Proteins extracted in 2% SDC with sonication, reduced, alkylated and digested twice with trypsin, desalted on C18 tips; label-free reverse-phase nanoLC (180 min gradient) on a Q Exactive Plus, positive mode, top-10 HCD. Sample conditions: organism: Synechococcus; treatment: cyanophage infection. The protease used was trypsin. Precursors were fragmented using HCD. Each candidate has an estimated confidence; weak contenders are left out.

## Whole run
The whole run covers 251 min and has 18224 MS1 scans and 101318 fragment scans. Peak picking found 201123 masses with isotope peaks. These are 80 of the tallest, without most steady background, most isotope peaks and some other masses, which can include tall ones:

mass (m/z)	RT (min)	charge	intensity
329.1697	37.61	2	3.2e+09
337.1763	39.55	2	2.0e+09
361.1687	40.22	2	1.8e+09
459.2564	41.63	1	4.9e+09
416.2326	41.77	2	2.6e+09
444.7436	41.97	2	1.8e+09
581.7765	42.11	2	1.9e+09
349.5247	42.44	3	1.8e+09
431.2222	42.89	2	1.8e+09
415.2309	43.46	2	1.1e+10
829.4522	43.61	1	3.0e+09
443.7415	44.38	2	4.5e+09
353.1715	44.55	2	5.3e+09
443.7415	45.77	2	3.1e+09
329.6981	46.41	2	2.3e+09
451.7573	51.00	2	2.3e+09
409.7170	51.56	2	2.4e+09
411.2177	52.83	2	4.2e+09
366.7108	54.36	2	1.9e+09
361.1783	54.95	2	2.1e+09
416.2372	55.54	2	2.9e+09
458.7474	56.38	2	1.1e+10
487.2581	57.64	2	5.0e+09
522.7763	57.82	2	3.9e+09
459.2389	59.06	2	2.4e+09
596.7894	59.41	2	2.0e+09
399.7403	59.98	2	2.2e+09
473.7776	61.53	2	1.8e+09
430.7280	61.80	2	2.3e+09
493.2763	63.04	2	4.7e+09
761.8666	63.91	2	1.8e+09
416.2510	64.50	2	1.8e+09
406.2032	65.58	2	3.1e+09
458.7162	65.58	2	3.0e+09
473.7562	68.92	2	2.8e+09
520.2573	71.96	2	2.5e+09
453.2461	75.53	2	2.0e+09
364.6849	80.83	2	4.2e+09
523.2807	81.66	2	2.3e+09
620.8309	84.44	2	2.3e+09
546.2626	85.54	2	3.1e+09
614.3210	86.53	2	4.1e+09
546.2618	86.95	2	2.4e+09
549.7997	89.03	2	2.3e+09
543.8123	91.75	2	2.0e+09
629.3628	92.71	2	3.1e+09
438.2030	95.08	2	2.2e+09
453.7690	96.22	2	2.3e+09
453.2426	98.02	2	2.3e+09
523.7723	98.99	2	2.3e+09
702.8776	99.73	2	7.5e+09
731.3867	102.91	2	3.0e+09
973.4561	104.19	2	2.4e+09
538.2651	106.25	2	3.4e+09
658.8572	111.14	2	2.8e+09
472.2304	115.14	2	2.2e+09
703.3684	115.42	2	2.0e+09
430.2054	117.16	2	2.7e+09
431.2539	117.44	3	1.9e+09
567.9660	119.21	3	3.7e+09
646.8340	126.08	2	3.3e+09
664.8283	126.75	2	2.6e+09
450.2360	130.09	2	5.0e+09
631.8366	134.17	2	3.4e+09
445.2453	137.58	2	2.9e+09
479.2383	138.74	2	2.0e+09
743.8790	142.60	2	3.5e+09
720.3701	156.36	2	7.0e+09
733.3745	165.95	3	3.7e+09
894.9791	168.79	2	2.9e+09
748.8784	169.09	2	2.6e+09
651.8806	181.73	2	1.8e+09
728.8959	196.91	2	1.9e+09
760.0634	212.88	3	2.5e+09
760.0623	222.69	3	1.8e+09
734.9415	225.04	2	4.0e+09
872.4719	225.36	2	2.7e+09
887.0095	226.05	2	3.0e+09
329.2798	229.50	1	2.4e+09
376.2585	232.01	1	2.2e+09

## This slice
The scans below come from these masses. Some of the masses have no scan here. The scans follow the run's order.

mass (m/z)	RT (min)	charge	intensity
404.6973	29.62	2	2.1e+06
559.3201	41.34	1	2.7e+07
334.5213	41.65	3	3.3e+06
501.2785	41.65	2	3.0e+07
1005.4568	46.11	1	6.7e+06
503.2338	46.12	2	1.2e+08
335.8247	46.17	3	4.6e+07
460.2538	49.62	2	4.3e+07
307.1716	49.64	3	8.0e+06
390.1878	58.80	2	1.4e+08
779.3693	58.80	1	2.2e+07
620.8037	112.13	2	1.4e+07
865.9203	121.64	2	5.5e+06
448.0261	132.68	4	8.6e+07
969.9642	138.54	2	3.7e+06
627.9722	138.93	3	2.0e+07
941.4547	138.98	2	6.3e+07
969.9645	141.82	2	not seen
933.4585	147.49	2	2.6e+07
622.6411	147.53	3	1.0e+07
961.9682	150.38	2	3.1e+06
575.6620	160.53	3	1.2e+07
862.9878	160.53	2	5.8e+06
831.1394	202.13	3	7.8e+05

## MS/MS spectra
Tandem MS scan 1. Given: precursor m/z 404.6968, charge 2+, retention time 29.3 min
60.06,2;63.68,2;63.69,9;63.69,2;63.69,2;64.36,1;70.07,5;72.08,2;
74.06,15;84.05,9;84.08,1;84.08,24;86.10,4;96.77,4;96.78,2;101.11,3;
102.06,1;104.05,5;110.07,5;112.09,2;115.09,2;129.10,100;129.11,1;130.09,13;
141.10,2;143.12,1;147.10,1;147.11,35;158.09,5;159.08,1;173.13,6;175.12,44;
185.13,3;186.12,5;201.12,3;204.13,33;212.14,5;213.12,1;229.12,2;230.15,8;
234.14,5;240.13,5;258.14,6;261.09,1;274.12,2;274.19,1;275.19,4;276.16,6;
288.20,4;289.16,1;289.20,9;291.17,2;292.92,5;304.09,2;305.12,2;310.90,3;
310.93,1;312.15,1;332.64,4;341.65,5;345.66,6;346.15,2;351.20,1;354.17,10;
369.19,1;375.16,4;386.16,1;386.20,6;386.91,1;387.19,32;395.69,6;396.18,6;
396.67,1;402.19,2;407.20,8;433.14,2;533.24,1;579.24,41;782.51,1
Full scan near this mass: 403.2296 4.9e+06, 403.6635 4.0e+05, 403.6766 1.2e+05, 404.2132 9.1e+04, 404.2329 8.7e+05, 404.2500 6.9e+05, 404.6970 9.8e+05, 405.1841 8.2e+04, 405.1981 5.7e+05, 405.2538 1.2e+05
Interpreted peaks:
147.11: y1
276.16: y2
407.20: y3
579.24: y5
354.17: y6^2+
230.15: b2
402.19: b4
533.24: b5
129.10: y1-18
130.09: y1-17
258.14: y2-18
345.66: y6-17^2+
212.14: b2-18
213.12: b2-17
74.06: a1
395.69: parent-18^2+
396.18: parent-17^2+
304.09: GDM internal
433.14: GDME internal
84.05: E-18 immonium
84.08: K-17 immonium
101.11: K immonium
102.06: E immonium
104.05: M immonium
Peptide matches:
1) TKGDMEK | 98%

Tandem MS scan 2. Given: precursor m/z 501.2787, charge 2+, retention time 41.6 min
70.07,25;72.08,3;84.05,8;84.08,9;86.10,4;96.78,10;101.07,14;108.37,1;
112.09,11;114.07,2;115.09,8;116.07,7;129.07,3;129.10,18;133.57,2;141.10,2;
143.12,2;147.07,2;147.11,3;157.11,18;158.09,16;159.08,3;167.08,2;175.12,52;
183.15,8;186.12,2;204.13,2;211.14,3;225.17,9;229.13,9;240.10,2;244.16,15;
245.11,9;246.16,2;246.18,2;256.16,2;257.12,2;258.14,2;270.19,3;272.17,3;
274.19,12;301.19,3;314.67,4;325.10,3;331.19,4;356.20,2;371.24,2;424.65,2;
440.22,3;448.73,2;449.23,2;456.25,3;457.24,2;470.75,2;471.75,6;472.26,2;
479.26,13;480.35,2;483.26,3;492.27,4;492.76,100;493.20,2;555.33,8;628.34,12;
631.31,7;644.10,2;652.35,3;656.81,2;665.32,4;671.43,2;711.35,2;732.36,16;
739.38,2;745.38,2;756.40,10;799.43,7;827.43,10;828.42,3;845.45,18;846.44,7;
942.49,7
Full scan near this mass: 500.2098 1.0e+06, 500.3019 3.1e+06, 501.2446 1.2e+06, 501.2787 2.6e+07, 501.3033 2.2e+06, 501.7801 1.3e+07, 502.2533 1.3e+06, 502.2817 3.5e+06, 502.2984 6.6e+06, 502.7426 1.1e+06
Interpreted peaks:
175.12: y1
246.16: y2
631.31: y5
732.36: y6
845.45: y7
270.19: b2
371.24: b3
628.34: b5
314.67: b5^2+
756.40: b6
827.43: b7
157.11: y1-18
158.09: y1-17
229.13: y2-17
828.42: y7-17
483.26: b4-17
739.38: b6-17
492.27: parent-18^2+
492.76: parent-17^2+
257.12: QQ internal
84.05: E-18 immonium
86.10: L/I immonium
101.07: Q immonium
112.09: R-17 immonium
Peptide matches:
1) RITEQQAR | 99%

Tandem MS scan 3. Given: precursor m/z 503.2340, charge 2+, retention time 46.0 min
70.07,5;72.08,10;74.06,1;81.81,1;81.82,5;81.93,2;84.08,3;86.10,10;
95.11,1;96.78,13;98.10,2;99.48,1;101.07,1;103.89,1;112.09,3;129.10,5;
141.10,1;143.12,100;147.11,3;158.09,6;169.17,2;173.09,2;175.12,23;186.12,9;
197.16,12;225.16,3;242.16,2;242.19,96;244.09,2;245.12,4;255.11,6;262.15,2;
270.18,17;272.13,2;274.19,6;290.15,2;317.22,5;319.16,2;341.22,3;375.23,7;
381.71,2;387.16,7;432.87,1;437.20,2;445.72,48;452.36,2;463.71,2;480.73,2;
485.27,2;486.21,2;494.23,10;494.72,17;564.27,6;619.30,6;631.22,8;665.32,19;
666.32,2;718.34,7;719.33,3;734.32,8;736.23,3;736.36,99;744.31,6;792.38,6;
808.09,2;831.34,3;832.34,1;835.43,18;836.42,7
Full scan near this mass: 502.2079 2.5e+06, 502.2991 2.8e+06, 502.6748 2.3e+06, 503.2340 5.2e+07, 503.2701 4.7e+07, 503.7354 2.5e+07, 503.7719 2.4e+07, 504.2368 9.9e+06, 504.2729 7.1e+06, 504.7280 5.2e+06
Interpreted peaks:
175.12: y1
262.15: y2
375.23: y3
619.30: y5
734.32: y6
445.72: y7^2+
272.13: b2
387.16: b3
631.22: b5
744.31: b6
831.34: b7
158.09: y1-17
245.12: y2-17
437.20: y7-17^2+
255.11: b2-17
494.23: parent-18^2+
494.72: parent-17^2+
86.10: L/I immonium
112.09: R-17 immonium
Peptide matches:
1) DRDDELSR | 99%

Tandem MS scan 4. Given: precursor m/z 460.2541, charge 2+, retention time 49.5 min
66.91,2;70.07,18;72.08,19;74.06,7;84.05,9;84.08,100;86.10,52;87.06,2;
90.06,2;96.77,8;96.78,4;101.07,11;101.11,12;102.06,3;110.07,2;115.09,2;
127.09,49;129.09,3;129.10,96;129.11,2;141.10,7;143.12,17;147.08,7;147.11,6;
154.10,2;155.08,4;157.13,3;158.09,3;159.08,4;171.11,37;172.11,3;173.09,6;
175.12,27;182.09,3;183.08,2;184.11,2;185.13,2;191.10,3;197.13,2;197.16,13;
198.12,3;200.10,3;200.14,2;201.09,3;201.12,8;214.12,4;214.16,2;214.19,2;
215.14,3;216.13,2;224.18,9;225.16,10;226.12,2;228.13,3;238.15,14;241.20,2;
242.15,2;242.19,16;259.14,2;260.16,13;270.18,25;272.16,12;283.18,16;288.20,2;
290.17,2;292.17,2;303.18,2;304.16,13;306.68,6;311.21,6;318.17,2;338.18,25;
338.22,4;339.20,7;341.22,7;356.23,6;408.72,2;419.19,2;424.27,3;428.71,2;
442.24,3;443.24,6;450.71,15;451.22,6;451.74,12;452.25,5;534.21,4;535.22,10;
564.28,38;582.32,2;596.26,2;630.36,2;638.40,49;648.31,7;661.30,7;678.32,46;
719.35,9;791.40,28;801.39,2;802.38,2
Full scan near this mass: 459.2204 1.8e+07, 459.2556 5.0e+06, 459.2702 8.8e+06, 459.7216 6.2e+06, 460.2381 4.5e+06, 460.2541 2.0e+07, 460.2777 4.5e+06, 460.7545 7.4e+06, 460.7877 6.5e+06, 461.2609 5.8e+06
Interpreted peaks:
175.12: y1
338.18: y2
564.28: y4
678.32: y5
791.40: y6
242.19: b2
356.23: b3
582.32: b5
158.09: y1-17
661.30: y5-17
224.18: b2-18
225.16: b2-17
338.22: b3-18
101.11: a1
214.19: a2
451.74: parent-17^2+
70.07: P immonium
84.05: E-18 immonium
84.08: K-17 immonium
86.10: L/I immonium
87.06: N immonium
102.06: E immonium
Peptide matches:
1) KLNPEYR | 99%

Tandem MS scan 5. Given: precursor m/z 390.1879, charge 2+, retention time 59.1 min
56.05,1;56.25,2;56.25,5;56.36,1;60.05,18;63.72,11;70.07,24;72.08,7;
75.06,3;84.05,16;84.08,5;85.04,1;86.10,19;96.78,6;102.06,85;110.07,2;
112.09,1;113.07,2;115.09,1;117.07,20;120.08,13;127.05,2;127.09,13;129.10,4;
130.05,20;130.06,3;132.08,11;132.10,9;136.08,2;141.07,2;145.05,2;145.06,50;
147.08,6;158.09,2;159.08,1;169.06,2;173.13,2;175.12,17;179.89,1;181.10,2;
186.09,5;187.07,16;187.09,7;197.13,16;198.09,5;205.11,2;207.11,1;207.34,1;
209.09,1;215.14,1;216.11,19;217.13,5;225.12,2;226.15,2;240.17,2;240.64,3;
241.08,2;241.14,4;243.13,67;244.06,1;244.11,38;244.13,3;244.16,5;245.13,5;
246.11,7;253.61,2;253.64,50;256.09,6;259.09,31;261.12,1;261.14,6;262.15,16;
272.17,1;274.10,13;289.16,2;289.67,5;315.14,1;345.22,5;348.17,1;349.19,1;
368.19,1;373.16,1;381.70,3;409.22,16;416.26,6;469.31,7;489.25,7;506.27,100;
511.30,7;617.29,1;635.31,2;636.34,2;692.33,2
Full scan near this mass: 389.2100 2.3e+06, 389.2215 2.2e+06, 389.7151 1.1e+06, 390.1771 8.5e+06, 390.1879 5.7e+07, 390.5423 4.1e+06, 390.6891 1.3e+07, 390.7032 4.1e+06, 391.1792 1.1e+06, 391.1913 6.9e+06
Interpreted peaks:
175.12: y1
262.15: y2
409.22: y3
506.27: y4
253.64: y4^2+
635.31: y5
692.33: y6
145.06: b2
274.10: b3
158.09: y1-17
245.13: y2-17
489.25: y4-17
127.05: b2-18
256.09: b3-18
60.05: a1
117.07: a2
246.11: a3
159.08: GE-28 internal
169.06: GE-18 internal
187.07: GE internal
70.07: P immonium
84.05: E-18 immonium
102.06: E immonium
112.09: R-17 immonium
120.08: F immonium
Peptide matches:
1) SGEPFSR | 99%

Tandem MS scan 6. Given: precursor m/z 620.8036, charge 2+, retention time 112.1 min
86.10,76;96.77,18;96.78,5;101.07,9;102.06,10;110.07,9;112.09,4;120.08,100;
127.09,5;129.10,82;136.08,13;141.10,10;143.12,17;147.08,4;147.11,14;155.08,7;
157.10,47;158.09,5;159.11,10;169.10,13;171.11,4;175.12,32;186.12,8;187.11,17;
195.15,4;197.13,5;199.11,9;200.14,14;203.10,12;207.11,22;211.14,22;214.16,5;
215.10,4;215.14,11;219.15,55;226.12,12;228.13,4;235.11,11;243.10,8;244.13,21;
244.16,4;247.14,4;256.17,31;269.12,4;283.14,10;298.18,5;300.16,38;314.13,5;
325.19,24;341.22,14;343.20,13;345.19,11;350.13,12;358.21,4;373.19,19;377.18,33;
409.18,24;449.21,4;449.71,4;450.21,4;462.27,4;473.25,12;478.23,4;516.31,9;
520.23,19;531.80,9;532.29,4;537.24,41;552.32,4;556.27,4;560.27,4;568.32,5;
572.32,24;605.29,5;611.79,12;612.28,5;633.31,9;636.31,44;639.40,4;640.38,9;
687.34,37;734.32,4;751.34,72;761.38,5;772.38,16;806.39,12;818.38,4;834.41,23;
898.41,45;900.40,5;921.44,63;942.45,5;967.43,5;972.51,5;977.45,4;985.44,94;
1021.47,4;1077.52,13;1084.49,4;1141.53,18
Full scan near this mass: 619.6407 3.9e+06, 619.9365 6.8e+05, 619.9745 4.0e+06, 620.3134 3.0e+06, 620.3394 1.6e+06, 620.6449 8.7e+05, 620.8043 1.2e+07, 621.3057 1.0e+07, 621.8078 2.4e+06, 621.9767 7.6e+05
Interpreted peaks:
175.12: y1
409.18: y3
537.24: y4
636.31: y5
751.34: y6
898.41: y7
449.71: y7^2+
985.44: y8
1141.53: y10
157.10: b2
256.17: b3
343.20: b4
605.29: b6
158.09: y1-17
345.19: y3-64
473.25: y4-64
572.32: y5-64
687.34: y6-64
734.32: y6-17
834.41: y7-64
921.44: y8-64
967.43: y8-18
325.19: b4-18
129.10: a2
611.79: parent-18^2+
612.28: parent-17^2+
159.11: VS-28 internal
169.10: VS-18 internal
187.11: VS internal
200.14: VQ-28 internal
207.11: SF-28 internal
215.10: DV internal
226.12: GVS-18 internal
228.13: VQ internal
235.11: SF internal
244.13: GVS internal
350.13: SFD internal
449.21: VSFD internal
101.07: Q immonium
112.09: R-17 immonium
120.08: F immonium
450.21: y7^2+ isotope
Peptide matches:
1) VGVSFDVQSM[+15.9949]R | 99%

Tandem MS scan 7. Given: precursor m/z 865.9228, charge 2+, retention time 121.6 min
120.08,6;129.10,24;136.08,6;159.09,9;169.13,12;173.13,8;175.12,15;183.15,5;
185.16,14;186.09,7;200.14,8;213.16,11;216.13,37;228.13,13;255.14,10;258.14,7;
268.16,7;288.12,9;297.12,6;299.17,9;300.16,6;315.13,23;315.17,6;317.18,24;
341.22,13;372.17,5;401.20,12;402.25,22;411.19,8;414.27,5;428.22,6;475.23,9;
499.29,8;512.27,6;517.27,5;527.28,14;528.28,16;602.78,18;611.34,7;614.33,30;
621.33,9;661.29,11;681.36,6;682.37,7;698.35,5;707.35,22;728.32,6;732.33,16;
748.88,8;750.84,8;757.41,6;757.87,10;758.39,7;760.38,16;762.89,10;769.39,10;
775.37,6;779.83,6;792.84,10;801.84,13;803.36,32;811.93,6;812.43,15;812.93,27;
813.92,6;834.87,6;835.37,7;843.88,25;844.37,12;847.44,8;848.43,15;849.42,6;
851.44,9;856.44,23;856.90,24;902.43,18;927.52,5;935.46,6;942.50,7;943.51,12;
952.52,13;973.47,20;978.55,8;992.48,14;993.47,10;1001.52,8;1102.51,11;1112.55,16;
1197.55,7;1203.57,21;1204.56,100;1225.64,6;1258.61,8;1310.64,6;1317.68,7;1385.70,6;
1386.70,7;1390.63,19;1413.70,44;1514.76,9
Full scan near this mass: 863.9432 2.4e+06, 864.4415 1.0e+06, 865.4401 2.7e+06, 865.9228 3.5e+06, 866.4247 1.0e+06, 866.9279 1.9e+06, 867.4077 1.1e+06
Interpreted peaks: no ion series assigned
Peptide matches: none found

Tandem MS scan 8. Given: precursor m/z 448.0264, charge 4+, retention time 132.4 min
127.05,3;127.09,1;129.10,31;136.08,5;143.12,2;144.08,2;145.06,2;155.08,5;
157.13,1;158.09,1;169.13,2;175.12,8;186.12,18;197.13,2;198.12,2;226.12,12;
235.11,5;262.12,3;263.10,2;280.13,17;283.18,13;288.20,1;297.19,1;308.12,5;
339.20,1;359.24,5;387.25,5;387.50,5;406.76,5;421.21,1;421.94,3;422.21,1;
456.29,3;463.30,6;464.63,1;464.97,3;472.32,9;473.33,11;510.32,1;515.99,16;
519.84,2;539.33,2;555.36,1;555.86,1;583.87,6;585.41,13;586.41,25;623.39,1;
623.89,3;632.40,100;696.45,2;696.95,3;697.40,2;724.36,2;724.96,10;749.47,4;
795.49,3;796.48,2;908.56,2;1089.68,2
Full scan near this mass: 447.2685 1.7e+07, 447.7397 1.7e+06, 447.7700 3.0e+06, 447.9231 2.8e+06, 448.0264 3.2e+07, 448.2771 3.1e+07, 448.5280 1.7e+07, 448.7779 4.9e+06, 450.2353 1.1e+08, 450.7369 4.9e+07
Interpreted peaks:
288.20: y2
359.24: y3
456.29: y4
406.76: y7^2+
463.30: y8^2+
519.84: y9^2+
555.36: y10^2+
583.87: y11^2+
632.40: y12^2+
421.94: y12^3+
696.45: y13^2+
464.63: y13^3+
724.96: y14^2+
515.99: y15^3+
387.25: y15^4+
145.06: b2
795.49: y7-17
908.56: y8-17
623.39: y12-18^2+
623.89: y12-17^2+
127.05: b2-18
226.12: b3-18
127.09: PG-28 internal
155.08: PG internal
169.13: VP-28 internal
186.12: GK internal
197.13: VP internal
283.18: PGK internal
339.20: PGAL internal
387.50: y15^4+ isotope
555.86: y10^2+ isotope
696.95: y13^2+ isotope
Peptide matches:
1) GSVPGKPGALLSIRPAVR[+14.0157] | 35%
2) GSVPGKPGALLSIR[+14.0157]PAVR | 20%
3) something unlisted | 45%
The fragments leave the site open.

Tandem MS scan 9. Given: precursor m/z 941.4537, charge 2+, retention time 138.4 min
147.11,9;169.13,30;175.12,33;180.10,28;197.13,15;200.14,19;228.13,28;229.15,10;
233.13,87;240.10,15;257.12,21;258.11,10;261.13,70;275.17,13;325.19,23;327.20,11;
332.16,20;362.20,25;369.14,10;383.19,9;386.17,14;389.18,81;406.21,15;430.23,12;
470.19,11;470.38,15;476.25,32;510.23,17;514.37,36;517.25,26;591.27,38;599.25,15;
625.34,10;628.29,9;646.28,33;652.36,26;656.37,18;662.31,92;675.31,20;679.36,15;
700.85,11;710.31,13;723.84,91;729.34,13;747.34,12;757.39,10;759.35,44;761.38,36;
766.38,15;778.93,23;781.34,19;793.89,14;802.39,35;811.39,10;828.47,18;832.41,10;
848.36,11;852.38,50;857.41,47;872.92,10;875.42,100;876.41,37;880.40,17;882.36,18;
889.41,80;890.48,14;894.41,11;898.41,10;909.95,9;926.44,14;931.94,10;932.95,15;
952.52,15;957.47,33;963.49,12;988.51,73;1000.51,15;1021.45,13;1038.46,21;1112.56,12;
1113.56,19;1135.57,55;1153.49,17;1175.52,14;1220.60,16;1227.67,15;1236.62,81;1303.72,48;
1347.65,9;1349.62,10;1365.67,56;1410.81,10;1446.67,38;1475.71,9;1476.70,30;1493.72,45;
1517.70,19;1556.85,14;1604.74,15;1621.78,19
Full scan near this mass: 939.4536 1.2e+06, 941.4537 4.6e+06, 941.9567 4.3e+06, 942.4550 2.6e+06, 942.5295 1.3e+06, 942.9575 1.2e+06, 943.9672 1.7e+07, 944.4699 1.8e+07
Interpreted peaks:
147.11: y1
275.17: y3
362.20: y4
476.25: y5
591.27: y6
662.31: y7
761.38: y8
875.42: y9
988.51: y10
1135.57: y11
1236.62: y12
1365.67: y13
1493.72: y14
1621.78: y15
811.39: y15^2+
261.13: b2
389.18: b3
517.25: b4
646.28: b5
747.34: b6
894.41: b7
1220.60: b10
200.14: y2-18
857.41: y9-18
1347.65: y13-18
1475.71: y14-18
1476.70: y14-17
1604.74: y15-17
802.39: y15-18^2+
197.13: b2-64
325.19: b3-64
233.13: a2
932.95: parent-17^2+
228.13: LN internal
240.10: QE-18 internal
257.12: QQ internal
258.11: QE internal
327.20: LNV internal
386.17: QQE internal
Peptide matches:
1) M[+15.9949]IQQETFLNVADNSGAK | 99%

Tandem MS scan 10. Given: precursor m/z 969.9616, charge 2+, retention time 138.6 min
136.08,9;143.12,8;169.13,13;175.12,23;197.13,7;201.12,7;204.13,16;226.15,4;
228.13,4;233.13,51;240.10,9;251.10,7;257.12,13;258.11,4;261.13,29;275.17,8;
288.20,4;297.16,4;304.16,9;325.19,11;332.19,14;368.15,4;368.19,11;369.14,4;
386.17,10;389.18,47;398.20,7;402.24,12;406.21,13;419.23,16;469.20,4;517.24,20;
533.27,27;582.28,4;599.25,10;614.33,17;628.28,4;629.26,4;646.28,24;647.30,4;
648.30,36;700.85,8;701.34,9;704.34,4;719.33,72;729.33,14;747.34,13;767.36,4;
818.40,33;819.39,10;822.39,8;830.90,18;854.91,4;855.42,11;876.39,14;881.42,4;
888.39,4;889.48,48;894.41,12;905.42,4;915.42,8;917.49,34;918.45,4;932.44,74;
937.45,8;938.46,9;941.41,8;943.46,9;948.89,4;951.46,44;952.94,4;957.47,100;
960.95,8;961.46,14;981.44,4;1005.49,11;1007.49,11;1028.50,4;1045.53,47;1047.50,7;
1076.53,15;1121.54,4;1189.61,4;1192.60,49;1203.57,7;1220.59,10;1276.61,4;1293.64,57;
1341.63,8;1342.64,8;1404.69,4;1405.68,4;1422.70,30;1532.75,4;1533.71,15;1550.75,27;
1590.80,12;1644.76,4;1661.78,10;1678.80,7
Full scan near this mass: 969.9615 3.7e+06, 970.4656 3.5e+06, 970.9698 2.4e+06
Interpreted peaks: no ion series assigned
Peptide matches: no confident match

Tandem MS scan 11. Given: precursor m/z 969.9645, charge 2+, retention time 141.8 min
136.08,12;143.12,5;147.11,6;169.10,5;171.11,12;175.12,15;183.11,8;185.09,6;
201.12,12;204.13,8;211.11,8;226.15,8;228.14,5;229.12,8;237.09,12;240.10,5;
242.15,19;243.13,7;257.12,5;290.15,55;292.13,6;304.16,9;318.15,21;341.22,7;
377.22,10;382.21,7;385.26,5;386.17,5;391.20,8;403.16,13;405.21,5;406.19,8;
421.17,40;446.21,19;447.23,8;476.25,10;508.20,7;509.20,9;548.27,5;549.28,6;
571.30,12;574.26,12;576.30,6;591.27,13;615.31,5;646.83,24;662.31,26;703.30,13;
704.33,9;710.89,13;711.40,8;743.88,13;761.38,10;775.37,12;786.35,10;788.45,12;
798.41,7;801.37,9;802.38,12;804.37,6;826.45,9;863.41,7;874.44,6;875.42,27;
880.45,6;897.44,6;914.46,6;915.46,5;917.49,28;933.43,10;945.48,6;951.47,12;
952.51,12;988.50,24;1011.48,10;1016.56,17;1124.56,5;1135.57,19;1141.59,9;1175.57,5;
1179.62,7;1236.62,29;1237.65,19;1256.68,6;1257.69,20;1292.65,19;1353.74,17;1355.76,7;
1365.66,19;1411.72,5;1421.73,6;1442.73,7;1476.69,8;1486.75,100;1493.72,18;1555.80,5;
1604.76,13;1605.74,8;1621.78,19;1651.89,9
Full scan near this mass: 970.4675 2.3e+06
Against scan 9, this peptide measures about 57.02 Da heavier. Shared peaks include scan 9's y8, y9, y10, y11, y12, y13, y14 and y15. Shifted by that mass: that scan's b2 to 318.15, b3 to 446.21, b4 to 574.26, b5 to 703.30.
Interpreted peaks:
147.11: y1
476.25: y5
591.27: y6
662.31: y7
761.38: y8
875.42: y9
988.50: y10
1135.57: y11
1236.62: y12
1365.66: y13
1493.72: y14
1621.78: y15
318.15: b2
446.21: b3
574.26: b4
703.30: b5
201.12: y2-17
1476.69: y14-17
1604.76: y15-17
802.38: y15-18^2+
382.21: b3-64
786.35: b6-18
290.15: a2
386.17: QQE internal
Peptide matches:
1) [+57.0215]-M[+15.9949]IQQETFLNVADNSGAK | 70%
2) something unlisted | 30%

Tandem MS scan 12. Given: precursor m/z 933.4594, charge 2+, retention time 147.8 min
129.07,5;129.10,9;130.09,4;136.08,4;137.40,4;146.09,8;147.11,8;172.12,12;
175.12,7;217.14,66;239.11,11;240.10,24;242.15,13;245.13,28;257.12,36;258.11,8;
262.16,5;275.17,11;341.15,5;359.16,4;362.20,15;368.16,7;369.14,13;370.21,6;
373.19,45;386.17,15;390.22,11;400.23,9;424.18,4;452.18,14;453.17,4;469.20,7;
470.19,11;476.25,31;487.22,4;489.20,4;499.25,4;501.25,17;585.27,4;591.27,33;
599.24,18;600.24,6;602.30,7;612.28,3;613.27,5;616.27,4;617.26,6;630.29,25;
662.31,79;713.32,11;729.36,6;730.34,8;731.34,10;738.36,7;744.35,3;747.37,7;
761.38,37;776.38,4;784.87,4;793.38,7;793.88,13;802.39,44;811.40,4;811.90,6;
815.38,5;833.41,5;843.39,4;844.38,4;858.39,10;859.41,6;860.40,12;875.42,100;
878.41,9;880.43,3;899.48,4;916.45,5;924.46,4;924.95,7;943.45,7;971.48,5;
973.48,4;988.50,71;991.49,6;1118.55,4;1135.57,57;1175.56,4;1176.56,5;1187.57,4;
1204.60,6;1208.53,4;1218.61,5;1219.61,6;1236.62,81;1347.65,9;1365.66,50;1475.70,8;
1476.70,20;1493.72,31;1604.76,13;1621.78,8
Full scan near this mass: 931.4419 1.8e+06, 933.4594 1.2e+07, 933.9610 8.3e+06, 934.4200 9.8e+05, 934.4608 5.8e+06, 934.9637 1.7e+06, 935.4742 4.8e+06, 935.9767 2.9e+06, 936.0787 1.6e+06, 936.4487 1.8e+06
Against scan 9, the neutral mass is about 15.99 Da lighter. Shared peaks include that scan's y9, y10, y11, y12, y13, y14, y15 and y15^2+. Moved by the same mass: scan 9's b2 to 245.13, b3 to 373.19, b4 to 501.25, b5 to 630.29, b6 to 731.34.
Interpreted peaks:
147.11: y1
275.17: y3
362.20: y4
476.25: y5
591.27: y6
662.31: y7
761.38: y8
875.42: y9
988.50: y10
1135.57: y11
1236.62: y12
1365.66: y13
1493.72: y14
747.37: y14^2+
1621.78: y15
811.40: y15^2+
245.13: b2
373.19: b3
501.25: b4
630.29: b5
731.34: b6
878.41: b7
991.49: b8
1204.60: b10
129.10: y1-18
130.09: y1-17
744.35: y8-17
858.39: y9-17
971.48: y10-17
1118.55: y11-17
1218.61: y12-18
1347.65: y13-18
1475.70: y14-18
1476.70: y14-17
738.36: y14-18^2+
1604.76: y15-17
802.39: y15-18^2+
612.28: b5-18
613.27: b5-17
713.32: b6-18
860.40: b7-18
973.48: b8-18
1187.57: b10-17
217.14: a2
602.30: a5
129.07: GA internal
240.10: QE-18 internal
242.15: IQ internal
257.12: QQ internal
258.11: QE internal
341.15: QET-18 internal
359.16: QET internal
368.16: QQE-18 internal
370.21: IQQ internal
386.17: QQE internal
487.22: QQET internal
499.25: IQQE internal
811.90: y15^2+ isotope
1219.61: y12-18 isotope
Peptide matches:
1) MIQQETFLNVADNSGAK | 99%

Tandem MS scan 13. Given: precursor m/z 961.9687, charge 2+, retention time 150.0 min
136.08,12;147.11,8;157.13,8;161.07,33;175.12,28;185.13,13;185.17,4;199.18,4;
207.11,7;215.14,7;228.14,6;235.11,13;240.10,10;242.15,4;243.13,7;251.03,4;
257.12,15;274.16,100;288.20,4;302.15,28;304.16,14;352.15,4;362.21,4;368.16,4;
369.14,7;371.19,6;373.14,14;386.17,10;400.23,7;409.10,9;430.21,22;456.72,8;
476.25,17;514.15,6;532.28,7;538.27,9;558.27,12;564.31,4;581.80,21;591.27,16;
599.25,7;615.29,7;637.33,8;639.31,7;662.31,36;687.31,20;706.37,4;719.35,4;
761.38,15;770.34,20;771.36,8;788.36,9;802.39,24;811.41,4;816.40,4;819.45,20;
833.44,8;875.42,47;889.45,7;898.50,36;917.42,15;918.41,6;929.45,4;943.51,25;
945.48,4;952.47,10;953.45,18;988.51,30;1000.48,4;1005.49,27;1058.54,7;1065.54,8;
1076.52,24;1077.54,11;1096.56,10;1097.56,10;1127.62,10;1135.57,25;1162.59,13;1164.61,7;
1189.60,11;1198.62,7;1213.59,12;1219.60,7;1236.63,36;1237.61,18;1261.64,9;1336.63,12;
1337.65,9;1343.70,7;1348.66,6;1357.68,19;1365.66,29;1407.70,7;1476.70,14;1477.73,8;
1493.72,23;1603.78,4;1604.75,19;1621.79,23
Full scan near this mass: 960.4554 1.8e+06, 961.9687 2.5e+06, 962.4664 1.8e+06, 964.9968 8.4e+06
Relative to scan 12, the neutral mass is about 57.02 Da heavier. Recurring here: that scan's y9, y10, y11, y12, y13, y14, y15 and y15^2+. Shifted by that mass: that scan's b2 to 302.15, b3 to 430.21, b4 to 558.27, b5 to 687.31, b6 to 788.36.
Interpreted peaks:
147.11: y1
362.21: y4
476.25: y5
591.27: y6
662.31: y7
761.38: y8
875.42: y9
988.51: y10
1135.57: y11
1236.63: y12
1365.66: y13
1493.72: y14
1621.79: y15
811.41: y15^2+
302.15: b2
430.21: b3
558.27: b4
687.31: b5
788.36: b6
1261.64: b10
1219.60: y12-17
1348.66: y13-17
1476.70: y14-17
1603.78: y15-18
1604.75: y15-17
802.39: y15-18^2+
770.34: b6-18
917.42: b7-18
918.41: b7-17
161.07: a1
274.16: a2
953.45: parent-17^2+
228.14: LN internal
242.15: IQ internal
257.12: QQ internal
368.16: QQE-18 internal
386.17: QQE internal
Peptide matches:
1) [+57.0215]-MIQQETFLNVADNSGAK | 65%
2) M[+57.0215]IQQETFLNVADNSGAK | 5%
3) something unlisted | 30%
The fragments leave the site open.

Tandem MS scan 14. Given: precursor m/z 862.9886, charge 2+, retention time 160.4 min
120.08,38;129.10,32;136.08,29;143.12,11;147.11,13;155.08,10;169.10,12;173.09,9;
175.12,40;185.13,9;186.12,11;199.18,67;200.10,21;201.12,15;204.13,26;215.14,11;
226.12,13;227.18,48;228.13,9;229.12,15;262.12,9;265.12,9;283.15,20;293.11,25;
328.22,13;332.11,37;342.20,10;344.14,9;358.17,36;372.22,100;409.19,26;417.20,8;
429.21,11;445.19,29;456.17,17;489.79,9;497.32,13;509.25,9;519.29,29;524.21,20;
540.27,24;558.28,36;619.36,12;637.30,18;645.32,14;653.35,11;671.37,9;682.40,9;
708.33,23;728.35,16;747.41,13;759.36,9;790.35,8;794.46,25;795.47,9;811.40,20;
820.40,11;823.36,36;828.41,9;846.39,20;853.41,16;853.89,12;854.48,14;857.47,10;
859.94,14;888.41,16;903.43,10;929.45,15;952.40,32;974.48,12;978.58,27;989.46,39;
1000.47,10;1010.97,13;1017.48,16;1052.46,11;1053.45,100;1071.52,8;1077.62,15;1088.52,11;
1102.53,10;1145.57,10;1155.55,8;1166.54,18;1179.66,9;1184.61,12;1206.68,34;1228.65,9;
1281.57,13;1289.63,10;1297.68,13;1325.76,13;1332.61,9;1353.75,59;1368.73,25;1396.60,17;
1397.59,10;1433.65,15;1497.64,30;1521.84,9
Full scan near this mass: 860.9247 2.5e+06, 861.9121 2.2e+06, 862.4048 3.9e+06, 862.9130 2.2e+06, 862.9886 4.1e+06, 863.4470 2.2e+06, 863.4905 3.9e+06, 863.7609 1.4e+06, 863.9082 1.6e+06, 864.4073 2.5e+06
Interpreted peaks:
147.11: y1
204.13: y2
372.22: y4
519.29: y5
1228.65: y12
497.32: b4
489.79: b9^2+
1206.68: b11
1353.75: b12
1521.84: b14
129.10: y1-18
186.12: y2-18
1325.76: a12
854.48: parent-17^2+
226.12: PAG internal
344.14: DVE internal
653.35: PVLDVE internal
120.08: F immonium
Peptide matches:
1) RQVIGPVLDVEFPAGK | 99%

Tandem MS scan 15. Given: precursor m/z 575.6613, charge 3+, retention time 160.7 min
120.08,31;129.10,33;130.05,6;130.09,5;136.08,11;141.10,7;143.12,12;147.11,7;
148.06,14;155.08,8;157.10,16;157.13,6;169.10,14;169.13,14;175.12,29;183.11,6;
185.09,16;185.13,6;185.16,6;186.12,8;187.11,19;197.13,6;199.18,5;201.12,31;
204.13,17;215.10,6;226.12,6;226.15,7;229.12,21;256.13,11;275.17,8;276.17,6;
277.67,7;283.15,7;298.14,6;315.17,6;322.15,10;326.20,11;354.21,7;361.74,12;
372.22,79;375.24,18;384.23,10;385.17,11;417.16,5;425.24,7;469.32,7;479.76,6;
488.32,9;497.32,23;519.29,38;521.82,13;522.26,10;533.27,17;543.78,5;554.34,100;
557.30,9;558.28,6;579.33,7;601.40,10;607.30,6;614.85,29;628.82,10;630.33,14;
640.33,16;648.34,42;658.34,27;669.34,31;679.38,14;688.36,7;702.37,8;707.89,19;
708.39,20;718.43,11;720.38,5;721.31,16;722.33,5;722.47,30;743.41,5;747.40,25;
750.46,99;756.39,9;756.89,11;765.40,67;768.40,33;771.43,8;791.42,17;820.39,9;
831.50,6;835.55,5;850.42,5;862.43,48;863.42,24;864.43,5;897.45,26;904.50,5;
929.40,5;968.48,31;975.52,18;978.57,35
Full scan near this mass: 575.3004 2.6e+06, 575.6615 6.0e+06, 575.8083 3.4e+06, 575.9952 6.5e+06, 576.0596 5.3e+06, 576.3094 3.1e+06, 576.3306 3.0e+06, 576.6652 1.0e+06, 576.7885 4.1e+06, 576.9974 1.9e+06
Same neutral mass as scan 14, in a different charge state and at about the same time. The peaks in common include scan 14's b4, y1, y2, y4 and y5.
Interpreted peaks:
147.11: y1
204.13: y2
275.17: y3
372.22: y4
519.29: y5
648.34: y6
747.40: y7
862.43: y8
975.52: y9
384.23: b3
497.32: b4
554.34: b5
277.67: b5^2+
326.20: b6^2+
750.46: b7
978.57: b9
129.10: y1-18
130.09: y1-17
186.12: y2-18
187.11: y2-17
354.21: y4-18
630.33: y6-18
469.32: a4
722.47: a7
226.12: PAG internal
425.24: PVLD internal
120.08: F immonium
Peptide matches:
1) RQVIGPVLDVEFPAGK | 99%

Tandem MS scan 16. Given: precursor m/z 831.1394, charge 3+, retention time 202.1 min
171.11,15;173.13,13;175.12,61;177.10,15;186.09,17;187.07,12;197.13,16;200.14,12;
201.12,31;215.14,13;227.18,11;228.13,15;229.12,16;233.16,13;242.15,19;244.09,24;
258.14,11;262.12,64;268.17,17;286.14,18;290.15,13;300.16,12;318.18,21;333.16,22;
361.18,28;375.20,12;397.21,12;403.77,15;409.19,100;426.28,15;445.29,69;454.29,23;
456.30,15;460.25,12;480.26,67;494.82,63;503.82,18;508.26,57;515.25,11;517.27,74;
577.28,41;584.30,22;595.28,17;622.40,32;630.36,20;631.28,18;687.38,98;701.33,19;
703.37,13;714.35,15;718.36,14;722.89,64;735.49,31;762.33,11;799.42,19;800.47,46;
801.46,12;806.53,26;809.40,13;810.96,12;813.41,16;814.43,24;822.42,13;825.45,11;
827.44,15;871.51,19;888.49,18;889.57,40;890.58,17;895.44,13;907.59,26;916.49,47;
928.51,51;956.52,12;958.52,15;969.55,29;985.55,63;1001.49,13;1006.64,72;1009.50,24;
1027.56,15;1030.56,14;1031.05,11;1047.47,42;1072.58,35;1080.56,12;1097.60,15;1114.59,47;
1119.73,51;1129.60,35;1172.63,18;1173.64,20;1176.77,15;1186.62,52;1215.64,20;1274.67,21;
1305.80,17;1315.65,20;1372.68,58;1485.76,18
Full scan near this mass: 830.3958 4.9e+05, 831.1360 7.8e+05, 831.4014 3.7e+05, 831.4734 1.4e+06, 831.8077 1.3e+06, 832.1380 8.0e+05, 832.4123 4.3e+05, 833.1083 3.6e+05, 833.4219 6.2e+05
Interpreted peaks:
175.12: y1
290.15: y2
361.18: y3
460.25: y4
517.27: y5
630.36: y6
687.38: y7
800.47: y8
871.51: y9
928.51: y10
985.55: y11
1072.58: y12
1129.60: y13
1186.62: y14
1315.65: y15
1372.68: y16
1485.76: y17
171.11: b1
426.28: b3
622.40: b5
735.49: b6
806.53: b7
403.77: b7^2+
454.29: b8^2+
1006.64: b9
503.82: b9^2+
1119.73: b10
1305.80: b12
810.96: b17^2+
889.57: b8-18
445.29: b8-18^2+
494.82: b9-18^2+
173.13: TV-28 internal
186.09: GGA internal
187.07: GE internal
197.13: VP internal
201.12: TV internal
228.13: GIG internal
242.15: GAL internal
244.09: GEG internal
286.14: VAD internal
300.16: IGE internal
Peptide matches:
1) [+57.0215]-LRVPVIATVIGEGGSGGALGIGVADR | 90%

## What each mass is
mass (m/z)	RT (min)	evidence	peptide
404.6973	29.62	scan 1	TKGDMEK
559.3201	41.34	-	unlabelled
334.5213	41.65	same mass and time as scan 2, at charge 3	RITEQQAR
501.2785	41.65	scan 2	RITEQQAR
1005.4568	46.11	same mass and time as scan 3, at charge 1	DRDDELSR
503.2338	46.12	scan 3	DRDDELSR
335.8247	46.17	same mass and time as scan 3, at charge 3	DRDDELSR
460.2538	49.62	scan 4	KLNPEYR
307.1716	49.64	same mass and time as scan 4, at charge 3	KLNPEYR
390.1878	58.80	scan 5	SGEPFSR
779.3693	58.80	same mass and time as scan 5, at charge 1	SGEPFSR
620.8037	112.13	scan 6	VGVSFDVQSM[+15.9949]R
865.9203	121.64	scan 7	unlabelled
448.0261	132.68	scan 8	GSVPGKPGALLSIRPAVR[+14.0157] (only a guess)
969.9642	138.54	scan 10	unlabelled
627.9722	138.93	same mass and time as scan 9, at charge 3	M[+15.9949]IQQETFLNVADNSGAK
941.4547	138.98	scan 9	M[+15.9949]IQQETFLNVADNSGAK
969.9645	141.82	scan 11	[+57.0215]-M[+15.9949]IQQETFLNVADNSGAK (uncertain)
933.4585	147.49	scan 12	MIQQETFLNVADNSGAK
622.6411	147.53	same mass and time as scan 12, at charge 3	MIQQETFLNVADNSGAK
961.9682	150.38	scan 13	[+57.0215]-MIQQETFLNVADNSGAK (uncertain)
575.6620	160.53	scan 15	RQVIGPVLDVEFPAGK
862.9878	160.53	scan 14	RQVIGPVLDVEFPAGK
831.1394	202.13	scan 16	[+57.0215]-LRVPVIATVIGEGGSGGALGIGVADR